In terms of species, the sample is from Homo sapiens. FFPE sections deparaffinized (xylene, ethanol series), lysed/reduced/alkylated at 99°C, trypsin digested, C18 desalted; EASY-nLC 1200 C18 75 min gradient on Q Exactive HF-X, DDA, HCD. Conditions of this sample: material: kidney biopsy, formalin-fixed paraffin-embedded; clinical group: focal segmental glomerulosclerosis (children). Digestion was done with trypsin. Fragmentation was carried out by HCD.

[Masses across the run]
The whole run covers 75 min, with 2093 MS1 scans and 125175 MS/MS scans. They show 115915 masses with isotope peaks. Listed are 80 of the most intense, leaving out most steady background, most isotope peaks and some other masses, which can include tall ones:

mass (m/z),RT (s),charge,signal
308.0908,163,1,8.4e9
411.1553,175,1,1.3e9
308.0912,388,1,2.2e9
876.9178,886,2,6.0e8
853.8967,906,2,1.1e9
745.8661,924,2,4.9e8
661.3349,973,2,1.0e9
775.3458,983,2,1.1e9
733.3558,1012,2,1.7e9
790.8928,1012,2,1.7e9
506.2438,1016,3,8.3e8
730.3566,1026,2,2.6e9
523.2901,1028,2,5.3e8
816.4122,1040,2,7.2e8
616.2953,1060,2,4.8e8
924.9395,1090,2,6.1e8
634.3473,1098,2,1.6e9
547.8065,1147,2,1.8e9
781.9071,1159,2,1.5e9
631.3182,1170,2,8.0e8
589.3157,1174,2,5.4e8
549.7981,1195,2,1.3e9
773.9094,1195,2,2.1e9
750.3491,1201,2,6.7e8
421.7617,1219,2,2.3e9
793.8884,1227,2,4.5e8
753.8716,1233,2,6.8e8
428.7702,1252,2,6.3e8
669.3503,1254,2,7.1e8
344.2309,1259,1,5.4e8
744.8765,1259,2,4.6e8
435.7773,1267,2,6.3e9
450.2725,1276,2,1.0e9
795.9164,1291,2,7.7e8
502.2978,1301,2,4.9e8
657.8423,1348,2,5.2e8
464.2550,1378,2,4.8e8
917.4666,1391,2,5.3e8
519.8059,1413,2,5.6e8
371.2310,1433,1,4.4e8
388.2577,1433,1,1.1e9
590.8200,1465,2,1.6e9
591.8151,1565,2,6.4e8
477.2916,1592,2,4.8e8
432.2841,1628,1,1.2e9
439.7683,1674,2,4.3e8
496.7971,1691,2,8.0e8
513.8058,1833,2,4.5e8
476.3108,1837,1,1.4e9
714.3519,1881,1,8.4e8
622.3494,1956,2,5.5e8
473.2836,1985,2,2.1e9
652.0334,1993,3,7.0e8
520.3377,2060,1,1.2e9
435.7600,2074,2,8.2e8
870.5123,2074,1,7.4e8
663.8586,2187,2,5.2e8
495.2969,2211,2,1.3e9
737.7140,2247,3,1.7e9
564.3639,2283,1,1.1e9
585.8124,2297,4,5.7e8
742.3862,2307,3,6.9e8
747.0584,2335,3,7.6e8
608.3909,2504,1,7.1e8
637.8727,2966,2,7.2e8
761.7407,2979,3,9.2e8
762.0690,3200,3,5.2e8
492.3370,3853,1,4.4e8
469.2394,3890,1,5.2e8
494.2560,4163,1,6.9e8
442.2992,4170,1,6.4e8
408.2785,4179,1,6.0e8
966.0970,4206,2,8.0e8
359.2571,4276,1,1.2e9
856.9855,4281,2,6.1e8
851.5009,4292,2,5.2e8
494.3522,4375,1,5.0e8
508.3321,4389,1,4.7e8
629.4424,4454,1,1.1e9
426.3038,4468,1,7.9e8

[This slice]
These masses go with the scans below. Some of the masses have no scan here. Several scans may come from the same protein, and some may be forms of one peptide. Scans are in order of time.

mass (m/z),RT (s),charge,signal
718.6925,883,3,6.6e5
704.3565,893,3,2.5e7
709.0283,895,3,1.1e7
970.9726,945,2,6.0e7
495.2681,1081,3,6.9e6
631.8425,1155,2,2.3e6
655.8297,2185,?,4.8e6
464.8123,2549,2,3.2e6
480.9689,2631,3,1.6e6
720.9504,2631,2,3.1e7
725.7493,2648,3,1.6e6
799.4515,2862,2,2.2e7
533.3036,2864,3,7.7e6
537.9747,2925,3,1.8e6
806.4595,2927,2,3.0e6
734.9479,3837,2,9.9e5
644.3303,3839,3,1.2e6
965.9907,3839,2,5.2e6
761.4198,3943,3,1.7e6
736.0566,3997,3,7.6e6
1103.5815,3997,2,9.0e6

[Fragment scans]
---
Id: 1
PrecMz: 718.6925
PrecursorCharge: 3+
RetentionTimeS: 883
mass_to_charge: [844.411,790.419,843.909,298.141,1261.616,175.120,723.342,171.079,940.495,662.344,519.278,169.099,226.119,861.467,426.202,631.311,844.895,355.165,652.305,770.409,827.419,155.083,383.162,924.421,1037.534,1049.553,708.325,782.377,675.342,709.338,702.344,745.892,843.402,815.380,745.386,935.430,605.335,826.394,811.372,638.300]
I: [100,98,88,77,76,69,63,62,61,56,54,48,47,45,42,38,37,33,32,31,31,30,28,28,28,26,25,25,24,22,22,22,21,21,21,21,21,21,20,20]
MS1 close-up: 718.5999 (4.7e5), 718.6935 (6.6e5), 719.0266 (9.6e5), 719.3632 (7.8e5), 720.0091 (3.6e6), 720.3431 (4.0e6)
Peak identities: 175.12 y(1), 605.34 y(5), 790.42 y(8), 861.47 y(9), 1261.62 y(13), 631.31 y(13)++, 843.91 y(17)++, 935.43 y(19)-NH3++, 675.34 b(7)-H2O, 298.14 int. PAE, 355.17 int. EPQ, 426.20 int. AEPQ, 844.41 y(17)++ 13C
Putative peptide: VAPAEPQEAPDSTAAGGSASK[+57.0215]R
Assignment confidence: 35%
Protein: Triokinase/FMN cyclase (TKFC, Q3LXA3), if the peptide is right

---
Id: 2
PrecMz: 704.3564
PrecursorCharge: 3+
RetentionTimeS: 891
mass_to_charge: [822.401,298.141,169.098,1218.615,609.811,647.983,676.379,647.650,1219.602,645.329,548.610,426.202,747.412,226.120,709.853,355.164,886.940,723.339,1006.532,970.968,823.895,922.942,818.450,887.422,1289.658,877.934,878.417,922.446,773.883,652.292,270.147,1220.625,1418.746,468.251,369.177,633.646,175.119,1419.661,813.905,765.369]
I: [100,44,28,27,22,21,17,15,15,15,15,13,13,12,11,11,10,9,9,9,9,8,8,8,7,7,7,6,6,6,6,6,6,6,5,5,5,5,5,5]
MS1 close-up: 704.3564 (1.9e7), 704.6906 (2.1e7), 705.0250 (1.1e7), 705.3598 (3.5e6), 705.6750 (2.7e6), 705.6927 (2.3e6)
Peak identities: 175.12 y(1), 676.38 y(7), 747.41 y(8), 818.45 y(9), 1006.53 y(11), 1218.62 y(13), 609.81 y(13)++, 1289.66 y(14), 645.33 y(14)++, 709.85 y(15)++, 773.88 y(16)++, 886.94 y(18)++, 922.45 y(19)++, 970.97 y(20)++, 647.65 y(20)+++, 468.25 b(5), 822.40 b(8), 765.37 y(16)-NH3++, 813.91 y(17)-NH3++, 877.93 y(18)-H2O++, 878.42 y(18)-NH3++, 169.10 int. AP, 226.12 int. PQ, 298.14 int. PAE, 355.16 int. EPQ, 369.18 int. APAE, 426.20 int. AEPQ, 652.29 int. PAEPQE, 647.98 y(20)+++ 13C, 922.94 y(19)++ 13C
Putative peptide: VAPAEPQEAPDSTAAGGSASK[+14.0157]R
Assignment confidence: 80%
Protein: Triokinase/FMN cyclase (TKFC, Q3LXA3), if the peptide is right

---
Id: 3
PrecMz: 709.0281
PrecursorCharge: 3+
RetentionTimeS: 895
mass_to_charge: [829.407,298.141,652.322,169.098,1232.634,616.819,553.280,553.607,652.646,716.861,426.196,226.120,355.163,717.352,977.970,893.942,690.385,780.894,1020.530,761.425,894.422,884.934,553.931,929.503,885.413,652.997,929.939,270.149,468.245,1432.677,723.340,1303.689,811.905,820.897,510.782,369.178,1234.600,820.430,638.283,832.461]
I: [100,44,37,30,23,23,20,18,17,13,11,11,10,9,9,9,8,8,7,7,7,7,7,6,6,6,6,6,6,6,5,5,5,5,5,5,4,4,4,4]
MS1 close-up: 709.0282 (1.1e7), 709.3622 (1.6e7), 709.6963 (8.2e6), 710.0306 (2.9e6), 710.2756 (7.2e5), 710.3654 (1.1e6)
Peak identities: 690.39 y(7), 761.43 y(8), 832.46 y(9), 1020.53 y(11), 510.78 y(11)++, 1232.63 y(13), 616.82 y(13)++, 652.32 y(14)++, 1432.68 y(15), 716.86 y(15)++, 780.89 y(16)++, 829.41 y(17)++, 893.94 y(18)++, 977.97 y(20)++, 468.25 b(5), 820.90 y(17)-NH3++, 884.93 y(18)-H2O++, 885.41 y(18)-NH3++, 169.10 int. AP, 226.12 int. PQ, 298.14 int. PAE, 355.16 int. EPQ, 369.18 int. APAE, 426.20 int. AEPQ
Putative peptide: VAPAEPQEAPDSTAAGGSASK[+28.0313]R
Assignment confidence: 80%
Protein: Triokinase/FMN cyclase (TKFC, Q3LXA3), if the peptide is right

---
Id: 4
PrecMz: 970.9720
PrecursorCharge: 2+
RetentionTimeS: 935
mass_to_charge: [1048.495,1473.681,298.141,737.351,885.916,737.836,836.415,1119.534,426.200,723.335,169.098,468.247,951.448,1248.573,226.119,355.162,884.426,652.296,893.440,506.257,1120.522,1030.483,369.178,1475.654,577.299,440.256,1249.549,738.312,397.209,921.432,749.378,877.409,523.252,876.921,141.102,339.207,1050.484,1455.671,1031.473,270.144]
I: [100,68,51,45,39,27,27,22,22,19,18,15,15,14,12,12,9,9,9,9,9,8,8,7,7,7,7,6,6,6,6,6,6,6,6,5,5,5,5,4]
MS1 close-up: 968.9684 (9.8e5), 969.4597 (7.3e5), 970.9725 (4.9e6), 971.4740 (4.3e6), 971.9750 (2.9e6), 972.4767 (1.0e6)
Peak identities: 506.26 y(6), 577.30 y(7), 749.38 y(9), 836.42 y(10), 951.45 y(11), 1048.50 y(12), 1119.53 y(13), 1248.57 y(14), 1473.68 y(16), 737.35 y(16)++, 885.92 y(19)++, 921.43 y(20)++, 339.21 b(4), 468.25 b(5), 893.44 b(9), 1030.48 y(12)-H2O, 1031.47 y(12)-NH3, 1455.67 y(16)-H2O, 877.41 y(19)-NH3++, 1475.65 b(16)-NH3, 440.26 a(5), 141.10 int. AP-CO, 169.10 int. AP, 226.12 int. PQ, 298.14 int. PAE, 355.16 int. EPQ, 369.18 int. APAE, 426.20 int. AEPQ, 523.25 int. PAEPQ, 652.30 int. PAEPQE
Putative peptide: VAPAEPQEAPDSTAAGGSASK
Assignment confidence: 99%
Protein: Triokinase/FMN cyclase (TKFC, Q3LXA3)

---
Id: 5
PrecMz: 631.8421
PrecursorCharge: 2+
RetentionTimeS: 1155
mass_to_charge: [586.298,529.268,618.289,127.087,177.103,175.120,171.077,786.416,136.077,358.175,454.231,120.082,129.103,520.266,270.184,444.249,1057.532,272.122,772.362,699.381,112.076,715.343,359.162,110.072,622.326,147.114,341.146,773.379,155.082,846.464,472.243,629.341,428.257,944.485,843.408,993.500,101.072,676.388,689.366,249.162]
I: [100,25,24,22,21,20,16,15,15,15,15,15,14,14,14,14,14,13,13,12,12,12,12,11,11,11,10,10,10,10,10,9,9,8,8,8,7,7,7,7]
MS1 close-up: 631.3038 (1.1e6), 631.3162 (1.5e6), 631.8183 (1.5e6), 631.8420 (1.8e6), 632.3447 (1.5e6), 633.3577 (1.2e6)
Peak identities: 147.11 y(1), 846.46 y(8), 993.50 y(9), 270.18 b(2), 129.10 y(1)-H2O, 586.30 y(5)-NH3
Putative peptide: IK[+27.9949]M[+15.9949]ATADEIVK
Assignment confidence: 20%
Could also be: [+27.9949]-IKM[+15.9949]ATADEIVK (confidence 10%)
Positional isomers that this scan does not fully resolve.
Protein: Triokinase/FMN cyclase (TKFC, Q3LXA3), if the peptide is right

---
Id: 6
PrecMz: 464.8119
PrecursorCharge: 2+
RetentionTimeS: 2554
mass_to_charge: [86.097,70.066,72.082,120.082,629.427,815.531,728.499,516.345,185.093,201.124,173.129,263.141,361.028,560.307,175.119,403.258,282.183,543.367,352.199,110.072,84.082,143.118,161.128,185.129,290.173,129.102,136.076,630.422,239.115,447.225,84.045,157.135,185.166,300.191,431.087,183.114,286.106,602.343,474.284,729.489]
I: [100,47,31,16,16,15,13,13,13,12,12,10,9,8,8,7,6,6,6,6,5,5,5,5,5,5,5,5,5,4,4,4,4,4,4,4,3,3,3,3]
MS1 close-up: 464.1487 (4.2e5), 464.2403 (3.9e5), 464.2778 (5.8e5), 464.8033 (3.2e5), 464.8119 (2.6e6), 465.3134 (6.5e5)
Peak identities: 161.13 y(1), 290.17 y(2), 403.26 y(3), 516.35 y(4), 629.43 y(5), 728.50 y(6), 815.53 y(7), 201.12 b(2), 300.19 b(3), 143.12 y(1)-H2O, 183.11 b(2)-H2O, 282.18 b(3)-H2O, 173.13 a(2), 72.08 imm V, 84.05 imm E-H2O, 86.10 imm L/I
Putative peptide: LSVLLLEK[+14.0157]
Assignment confidence: 80%
Could also be: LSVLLLE[+14.0157]K (confidence 10%)
Positional isomers that this scan does not fully resolve.
Protein: Triokinase/FMN cyclase (TKFC, Q3LXA3)

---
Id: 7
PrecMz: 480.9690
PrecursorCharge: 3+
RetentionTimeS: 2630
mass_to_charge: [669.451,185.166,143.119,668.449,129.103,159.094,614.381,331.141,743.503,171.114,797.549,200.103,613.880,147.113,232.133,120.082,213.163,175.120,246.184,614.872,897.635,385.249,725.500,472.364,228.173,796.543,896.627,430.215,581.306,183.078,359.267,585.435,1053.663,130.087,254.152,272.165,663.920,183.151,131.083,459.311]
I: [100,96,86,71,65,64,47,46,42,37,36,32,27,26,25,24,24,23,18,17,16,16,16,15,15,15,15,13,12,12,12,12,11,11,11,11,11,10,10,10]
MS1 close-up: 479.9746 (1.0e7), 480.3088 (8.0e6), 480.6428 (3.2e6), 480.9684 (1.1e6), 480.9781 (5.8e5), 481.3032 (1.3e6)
Peak identities: 147.11 y(1), 246.18 y(2), 359.27 y(3), 585.44 y(5), 743.50 y(7), 171.11 b(2), 129.10 y(1)-H2O, 130.09 y(1)-NH3, 228.17 y(2)-H2O, 669.45 y(6)-NH3, 725.50 y(7)-H2O, 1053.66 y(11)-H2O, 581.31 b(7)-H2O, 143.12 a(2)
Putative peptide: AVAQAGTVGTLLIVK
Assignment confidence: 90%
Protein: Triokinase/FMN cyclase (TKFC, Q3LXA3)

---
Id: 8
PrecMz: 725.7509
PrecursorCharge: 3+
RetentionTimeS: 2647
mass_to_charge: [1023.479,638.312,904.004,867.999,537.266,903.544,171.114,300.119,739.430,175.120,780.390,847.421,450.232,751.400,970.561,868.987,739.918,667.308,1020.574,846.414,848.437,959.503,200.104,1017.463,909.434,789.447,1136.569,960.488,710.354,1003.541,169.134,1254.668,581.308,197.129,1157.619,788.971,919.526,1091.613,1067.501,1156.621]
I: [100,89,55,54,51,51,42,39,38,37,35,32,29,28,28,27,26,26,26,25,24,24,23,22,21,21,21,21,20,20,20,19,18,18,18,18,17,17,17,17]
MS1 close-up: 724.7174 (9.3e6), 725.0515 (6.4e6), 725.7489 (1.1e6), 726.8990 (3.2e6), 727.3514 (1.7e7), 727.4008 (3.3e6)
Peak identities: no ion series assigned
Putative peptide: unidentified

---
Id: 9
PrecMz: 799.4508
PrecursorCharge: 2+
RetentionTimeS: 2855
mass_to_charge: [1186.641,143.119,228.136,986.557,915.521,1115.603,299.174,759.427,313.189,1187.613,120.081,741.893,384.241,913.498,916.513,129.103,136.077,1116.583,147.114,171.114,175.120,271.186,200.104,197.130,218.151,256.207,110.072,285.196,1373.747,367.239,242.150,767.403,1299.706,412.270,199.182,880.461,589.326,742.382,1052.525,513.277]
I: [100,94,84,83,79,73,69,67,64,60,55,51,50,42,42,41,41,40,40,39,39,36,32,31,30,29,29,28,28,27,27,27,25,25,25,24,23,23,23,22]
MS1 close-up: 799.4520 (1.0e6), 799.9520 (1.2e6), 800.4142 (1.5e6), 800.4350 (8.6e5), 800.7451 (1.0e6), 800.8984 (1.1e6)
Peak identities: 147.11 y(1), 218.15 y(2), 589.33 y(5), 759.43 y(7), 915.52 y(9), 986.56 y(10), 1115.60 y(11), 1186.64 y(12), 171.11 b(2), 228.14 b(3), 299.17 b(4), 129.10 y(1)-H2O, 143.12 a(2), 200.10 int. AGA, 242.15 int. GAL, 313.19 int. AGAL
Putative peptide: VAGALAEAGVGLEEIAK
Assignment confidence: 99%
Protein: Triokinase/FMN cyclase (TKFC, Q3LXA3)

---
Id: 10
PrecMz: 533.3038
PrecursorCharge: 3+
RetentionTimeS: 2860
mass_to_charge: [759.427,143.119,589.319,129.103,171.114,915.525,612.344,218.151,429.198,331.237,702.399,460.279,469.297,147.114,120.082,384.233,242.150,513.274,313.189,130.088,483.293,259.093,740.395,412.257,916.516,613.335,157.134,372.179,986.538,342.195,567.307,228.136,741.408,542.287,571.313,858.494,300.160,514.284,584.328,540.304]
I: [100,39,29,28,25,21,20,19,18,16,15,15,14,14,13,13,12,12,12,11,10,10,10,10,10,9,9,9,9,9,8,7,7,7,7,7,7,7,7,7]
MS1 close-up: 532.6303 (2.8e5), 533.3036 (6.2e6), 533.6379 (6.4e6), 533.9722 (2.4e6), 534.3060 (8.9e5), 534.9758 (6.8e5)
Same neutral mass as scan 9, at another charge and at about the same time. Shared peaks include that scan's b(2), b(3), y(1), y(2), y(5), y(7), y(9) and y(10).
Peak identities: 147.11 y(1), 218.15 y(2), 331.24 y(3), 460.28 y(4), 589.32 y(5), 702.40 y(6), 759.43 y(7), 858.49 y(8), 915.53 y(9), 986.54 y(10), 171.11 b(2), 228.14 b(3), 412.26 b(5), 483.29 b(6), 612.34 b(7), 740.40 b(9), 129.10 y(1)-H2O, 130.09 y(1)-NH3, 571.31 y(5)-H2O, 741.41 y(7)-H2O, 143.12 a(2), 242.15 int. GAL, 259.09 int. EE, 313.19 int. AGAL, 372.18 int. LEE, 429.20 int. GLEE
Putative peptide: VAGALAEAGVGLEEIAK
Assignment confidence: 99%
Protein: Triokinase/FMN cyclase (TKFC, Q3LXA3)

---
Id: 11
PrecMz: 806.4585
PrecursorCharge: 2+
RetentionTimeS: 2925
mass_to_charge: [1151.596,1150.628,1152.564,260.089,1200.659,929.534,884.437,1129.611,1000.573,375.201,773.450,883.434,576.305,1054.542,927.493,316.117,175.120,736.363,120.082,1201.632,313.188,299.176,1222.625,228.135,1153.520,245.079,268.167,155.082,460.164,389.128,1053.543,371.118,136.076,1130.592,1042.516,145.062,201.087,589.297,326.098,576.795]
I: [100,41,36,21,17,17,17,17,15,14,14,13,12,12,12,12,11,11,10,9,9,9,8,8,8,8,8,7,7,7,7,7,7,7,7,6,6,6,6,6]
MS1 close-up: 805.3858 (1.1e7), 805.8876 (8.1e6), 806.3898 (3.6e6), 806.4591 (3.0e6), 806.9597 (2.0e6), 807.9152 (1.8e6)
Peak identities: 773.45 y(7), 929.53 y(9), 1000.57 y(10), 1129.61 y(11), 1200.66 y(12), 228.14 b(3), 299.18 b(4)
Putative peptide: VAGALAEAGVGLE[+14.0157]EIAK
Assignment confidence: 15%
Could also be: VAGALAEAGVGLEE[+14.0157]IAK (confidence 15%)
Positional isomers that this scan does not fully resolve.
Protein: Triokinase/FMN cyclase (TKFC, Q3LXA3), if the peptide is right

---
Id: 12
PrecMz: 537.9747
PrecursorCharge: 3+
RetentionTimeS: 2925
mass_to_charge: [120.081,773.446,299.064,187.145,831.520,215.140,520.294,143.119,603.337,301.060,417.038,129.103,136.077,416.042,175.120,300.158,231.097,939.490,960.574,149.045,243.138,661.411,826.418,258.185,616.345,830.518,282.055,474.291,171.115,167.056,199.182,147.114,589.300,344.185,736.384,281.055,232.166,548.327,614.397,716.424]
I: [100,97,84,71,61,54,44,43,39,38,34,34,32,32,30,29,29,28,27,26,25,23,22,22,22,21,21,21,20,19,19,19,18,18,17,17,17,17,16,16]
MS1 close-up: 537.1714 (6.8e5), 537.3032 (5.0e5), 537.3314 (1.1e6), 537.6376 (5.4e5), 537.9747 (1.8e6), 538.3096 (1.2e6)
Peak identities: 147.11 y(1), 474.29 y(4), 603.34 y(5), 716.42 y(6), 773.45 y(7), 171.12 b(2), 129.10 y(1)-H2O, 143.12 a(2)
Putative peptide: VAGALAEAGVGLEE[+14.0157]IAK
Assignment confidence: 15%
Could also be: VAGALAEAGVGLEEIAK[+14.0157] (confidence 10%)
Positional isomers that this scan does not fully resolve.
Protein: Triokinase/FMN cyclase (TKFC, Q3LXA3), if the peptide is right

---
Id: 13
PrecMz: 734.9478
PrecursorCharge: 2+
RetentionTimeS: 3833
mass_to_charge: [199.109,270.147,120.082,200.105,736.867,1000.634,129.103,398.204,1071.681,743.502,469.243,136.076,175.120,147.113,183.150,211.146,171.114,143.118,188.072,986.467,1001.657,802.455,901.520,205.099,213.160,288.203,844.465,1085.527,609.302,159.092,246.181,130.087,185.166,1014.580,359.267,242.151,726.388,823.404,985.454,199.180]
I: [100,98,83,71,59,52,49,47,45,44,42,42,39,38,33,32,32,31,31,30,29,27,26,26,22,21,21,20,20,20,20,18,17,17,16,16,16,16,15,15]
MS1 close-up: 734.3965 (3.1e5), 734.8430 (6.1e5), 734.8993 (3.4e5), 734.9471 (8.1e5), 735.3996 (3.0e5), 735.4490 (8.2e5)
Against scan 7, the neutral mass is about 28.00 Da heavier. The peaks in common include scan 7's y(1), y(2), y(3) and y(7). Moved by the same mass: that scan's b(2) to 199.11.
Peak identities: 147.11 y(1), 246.18 y(2), 359.27 y(3), 743.50 y(7), 1000.63 y(10), 1071.68 y(11), 199.11 b(2), 270.15 b(3), 398.20 b(4), 469.24 b(5), 726.39 b(8), 129.10 y(1)-H2O, 130.09 y(1)-NH3, 609.30 b(7)-H2O, 171.11 a(2), 242.15 a(3), 185.17 int. IV-CO, 200.11 int. AQ, 213.16 int. IV
Putative peptide: [+27.9949]-AVAQAGTVGTLLIVK
Assignment confidence: 90%
Protein: Triokinase/FMN cyclase (TKFC, Q3LXA3)

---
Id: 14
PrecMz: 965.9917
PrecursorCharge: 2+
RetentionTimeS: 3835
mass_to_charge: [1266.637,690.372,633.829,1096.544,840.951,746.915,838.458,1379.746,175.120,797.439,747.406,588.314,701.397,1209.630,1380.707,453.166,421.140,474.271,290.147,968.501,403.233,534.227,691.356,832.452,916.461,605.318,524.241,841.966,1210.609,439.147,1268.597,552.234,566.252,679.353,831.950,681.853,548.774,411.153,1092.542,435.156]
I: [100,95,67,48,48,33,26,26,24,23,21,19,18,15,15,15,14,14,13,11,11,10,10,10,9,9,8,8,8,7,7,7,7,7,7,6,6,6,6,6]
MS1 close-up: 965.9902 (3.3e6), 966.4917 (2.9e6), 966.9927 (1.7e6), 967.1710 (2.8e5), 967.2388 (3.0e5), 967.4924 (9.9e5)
Peak identities: 175.12 y(1), 290.15 y(2), 403.23 y(3), 474.27 y(4), 588.31 y(5), 701.40 y(6), 838.46 y(7), 1096.54 y(9), 548.77 y(9)++, 1209.63 y(10), 605.32 y(10)++, 1266.64 y(11), 633.83 y(11)++, 1379.75 y(12), 690.37 y(12)++, 746.92 y(13)++, 797.44 y(14)++, 840.95 y(15)++, 916.46 y(16)++, 439.15 b(4), 552.23 b(5), 681.85 y(12)-NH3++, 831.95 y(15)-H2O++, 832.45 y(15)-NH3++, 421.14 b(4)-H2O, 534.23 b(5)-H2O, 411.15 a(4), 524.24 a(5), 453.17 int. C[+47.9847]STL
Putative peptide: VC[+47.9847]STLLGLEEHLNALDR
Assignment confidence: 90%
Protein: Triokinase/FMN cyclase (TKFC, Q3LXA3)

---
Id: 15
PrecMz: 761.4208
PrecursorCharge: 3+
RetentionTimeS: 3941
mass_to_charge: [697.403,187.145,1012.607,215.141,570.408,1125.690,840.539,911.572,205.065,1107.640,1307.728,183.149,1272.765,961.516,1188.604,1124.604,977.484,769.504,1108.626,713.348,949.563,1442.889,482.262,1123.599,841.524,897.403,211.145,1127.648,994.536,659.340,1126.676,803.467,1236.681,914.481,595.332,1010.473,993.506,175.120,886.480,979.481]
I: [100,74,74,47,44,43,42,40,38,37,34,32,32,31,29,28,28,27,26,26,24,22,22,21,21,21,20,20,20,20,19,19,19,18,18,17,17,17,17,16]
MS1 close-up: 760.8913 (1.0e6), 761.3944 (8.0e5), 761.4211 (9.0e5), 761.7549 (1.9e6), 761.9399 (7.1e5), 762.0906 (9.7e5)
Peak identities: 570.41 y(5), 769.50 y(7), 840.54 y(8), 911.57 y(9), 1012.61 y(10), 1125.69 y(11), 1272.77 y(12), 1442.89 y(14), 803.47 y(15)++, 205.07 b(2), 1010.47 b(11)
Putative peptide: M[+15.9949]GGSSGALYGLFLTAAAQPLK[+14.0157]AK
Assignment confidence: 35%
Protein: Triokinase/FMN cyclase (TKFC, Q3LXA3), if the peptide is right

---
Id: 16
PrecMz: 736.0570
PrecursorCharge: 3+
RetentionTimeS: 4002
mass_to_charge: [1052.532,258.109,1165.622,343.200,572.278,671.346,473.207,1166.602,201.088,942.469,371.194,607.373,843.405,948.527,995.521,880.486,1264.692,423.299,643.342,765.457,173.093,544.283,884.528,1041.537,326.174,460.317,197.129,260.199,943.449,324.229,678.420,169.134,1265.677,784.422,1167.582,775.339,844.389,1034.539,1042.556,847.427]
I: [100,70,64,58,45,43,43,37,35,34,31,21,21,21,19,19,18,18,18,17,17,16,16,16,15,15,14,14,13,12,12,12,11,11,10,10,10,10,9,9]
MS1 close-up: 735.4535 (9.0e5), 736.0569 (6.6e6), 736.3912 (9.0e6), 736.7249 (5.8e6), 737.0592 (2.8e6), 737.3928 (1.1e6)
Peak identities: 260.20 y(2), 460.32 y(4), 678.42 y(6), 765.46 y(7), 880.49 y(8), 995.52 y(9), 1052.53 y(10), 1165.62 y(11), 1264.69 y(12), 201.09 b(2), 258.11 b(3), 371.19 b(4), 843.41 b(8), 942.47 b(9), 1041.54 b(10), 1034.54 y(10)-H2O, 173.09 a(2), 343.20 a(4), 169.13 int. PV-CO, 197.13 int. PV, 326.17 int. PVE, 473.21 int. PVEM[+15.9949], 572.28 int. PVEM[+15.9949]V, 671.35 int. PVEM[+15.9949]VV
Putative peptide: AEGIPVEM[+15.9949]VVIGDDSAFTVLK
Assignment confidence: 99%
Protein: Triokinase/FMN cyclase (TKFC, Q3LXA3)

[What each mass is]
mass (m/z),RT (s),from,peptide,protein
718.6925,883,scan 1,VAPAEPQEAPDSTAAGGSASK[+57.0215]R (only a guess),"TKFC, if the peptide is right"
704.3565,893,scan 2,VAPAEPQEAPDSTAAGGSASK[+14.0157]R (uncertain),"TKFC, if the peptide is right"
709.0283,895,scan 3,VAPAEPQEAPDSTAAGGSASK[+28.0313]R (uncertain),"TKFC, if the peptide is right"
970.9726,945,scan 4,VAPAEPQEAPDSTAAGGSASK,TKFC
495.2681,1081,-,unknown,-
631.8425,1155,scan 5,IK[+27.9949]M[+15.9949]ATADEIVK (only a guess),"TKFC, if the peptide is right"
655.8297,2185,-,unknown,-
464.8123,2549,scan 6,LSVLLLEK[+14.0157] (site uncertain),TKFC
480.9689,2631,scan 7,AVAQAGTVGTLLIVK,TKFC
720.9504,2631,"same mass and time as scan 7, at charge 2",AVAQAGTVGTLLIVK,TKFC
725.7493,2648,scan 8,unknown,-
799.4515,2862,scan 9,VAGALAEAGVGLEEIAK,TKFC
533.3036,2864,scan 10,VAGALAEAGVGLEEIAK,TKFC
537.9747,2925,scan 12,VAGALAEAGVGLEE[+14.0157]IAK (only a guess),"TKFC, if the peptide is right"
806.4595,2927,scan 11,VAGALAEAGVGLE[+14.0157]EIAK (only a guess),"TKFC, if the peptide is right"
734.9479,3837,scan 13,[+27.9949]-AVAQAGTVGTLLIVK,TKFC
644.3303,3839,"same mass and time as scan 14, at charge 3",VC[+47.9847]STLLGLEEHLNALDR,TKFC
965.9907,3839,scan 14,VC[+47.9847]STLLGLEEHLNALDR,TKFC
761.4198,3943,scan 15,M[+15.9949]GGSSGALYGLFLTAAAQPLK[+14.0157]AK (only a guess),"TKFC, if the peptide is right"
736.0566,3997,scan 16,AEGIPVEM[+15.9949]VVIGDDSAFTVLK,TKFC
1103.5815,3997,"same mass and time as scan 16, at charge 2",AEGIPVEM[+15.9949]VVIGDDSAFTVLK,TKFC

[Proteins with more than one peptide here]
- Scans 4, 6, 7, 9, 10, 13, 14 and 16: 6 peptides of Triokinase/FMN cyclase (TKFC, Q3LXA3). These scans cover residues 95-109, 127-147, 163-179, 352-372, 381-397 and 435-442 of its 575 residues. Scans 1, 2, 3, 5, 11, 12 and 15 may belong here too.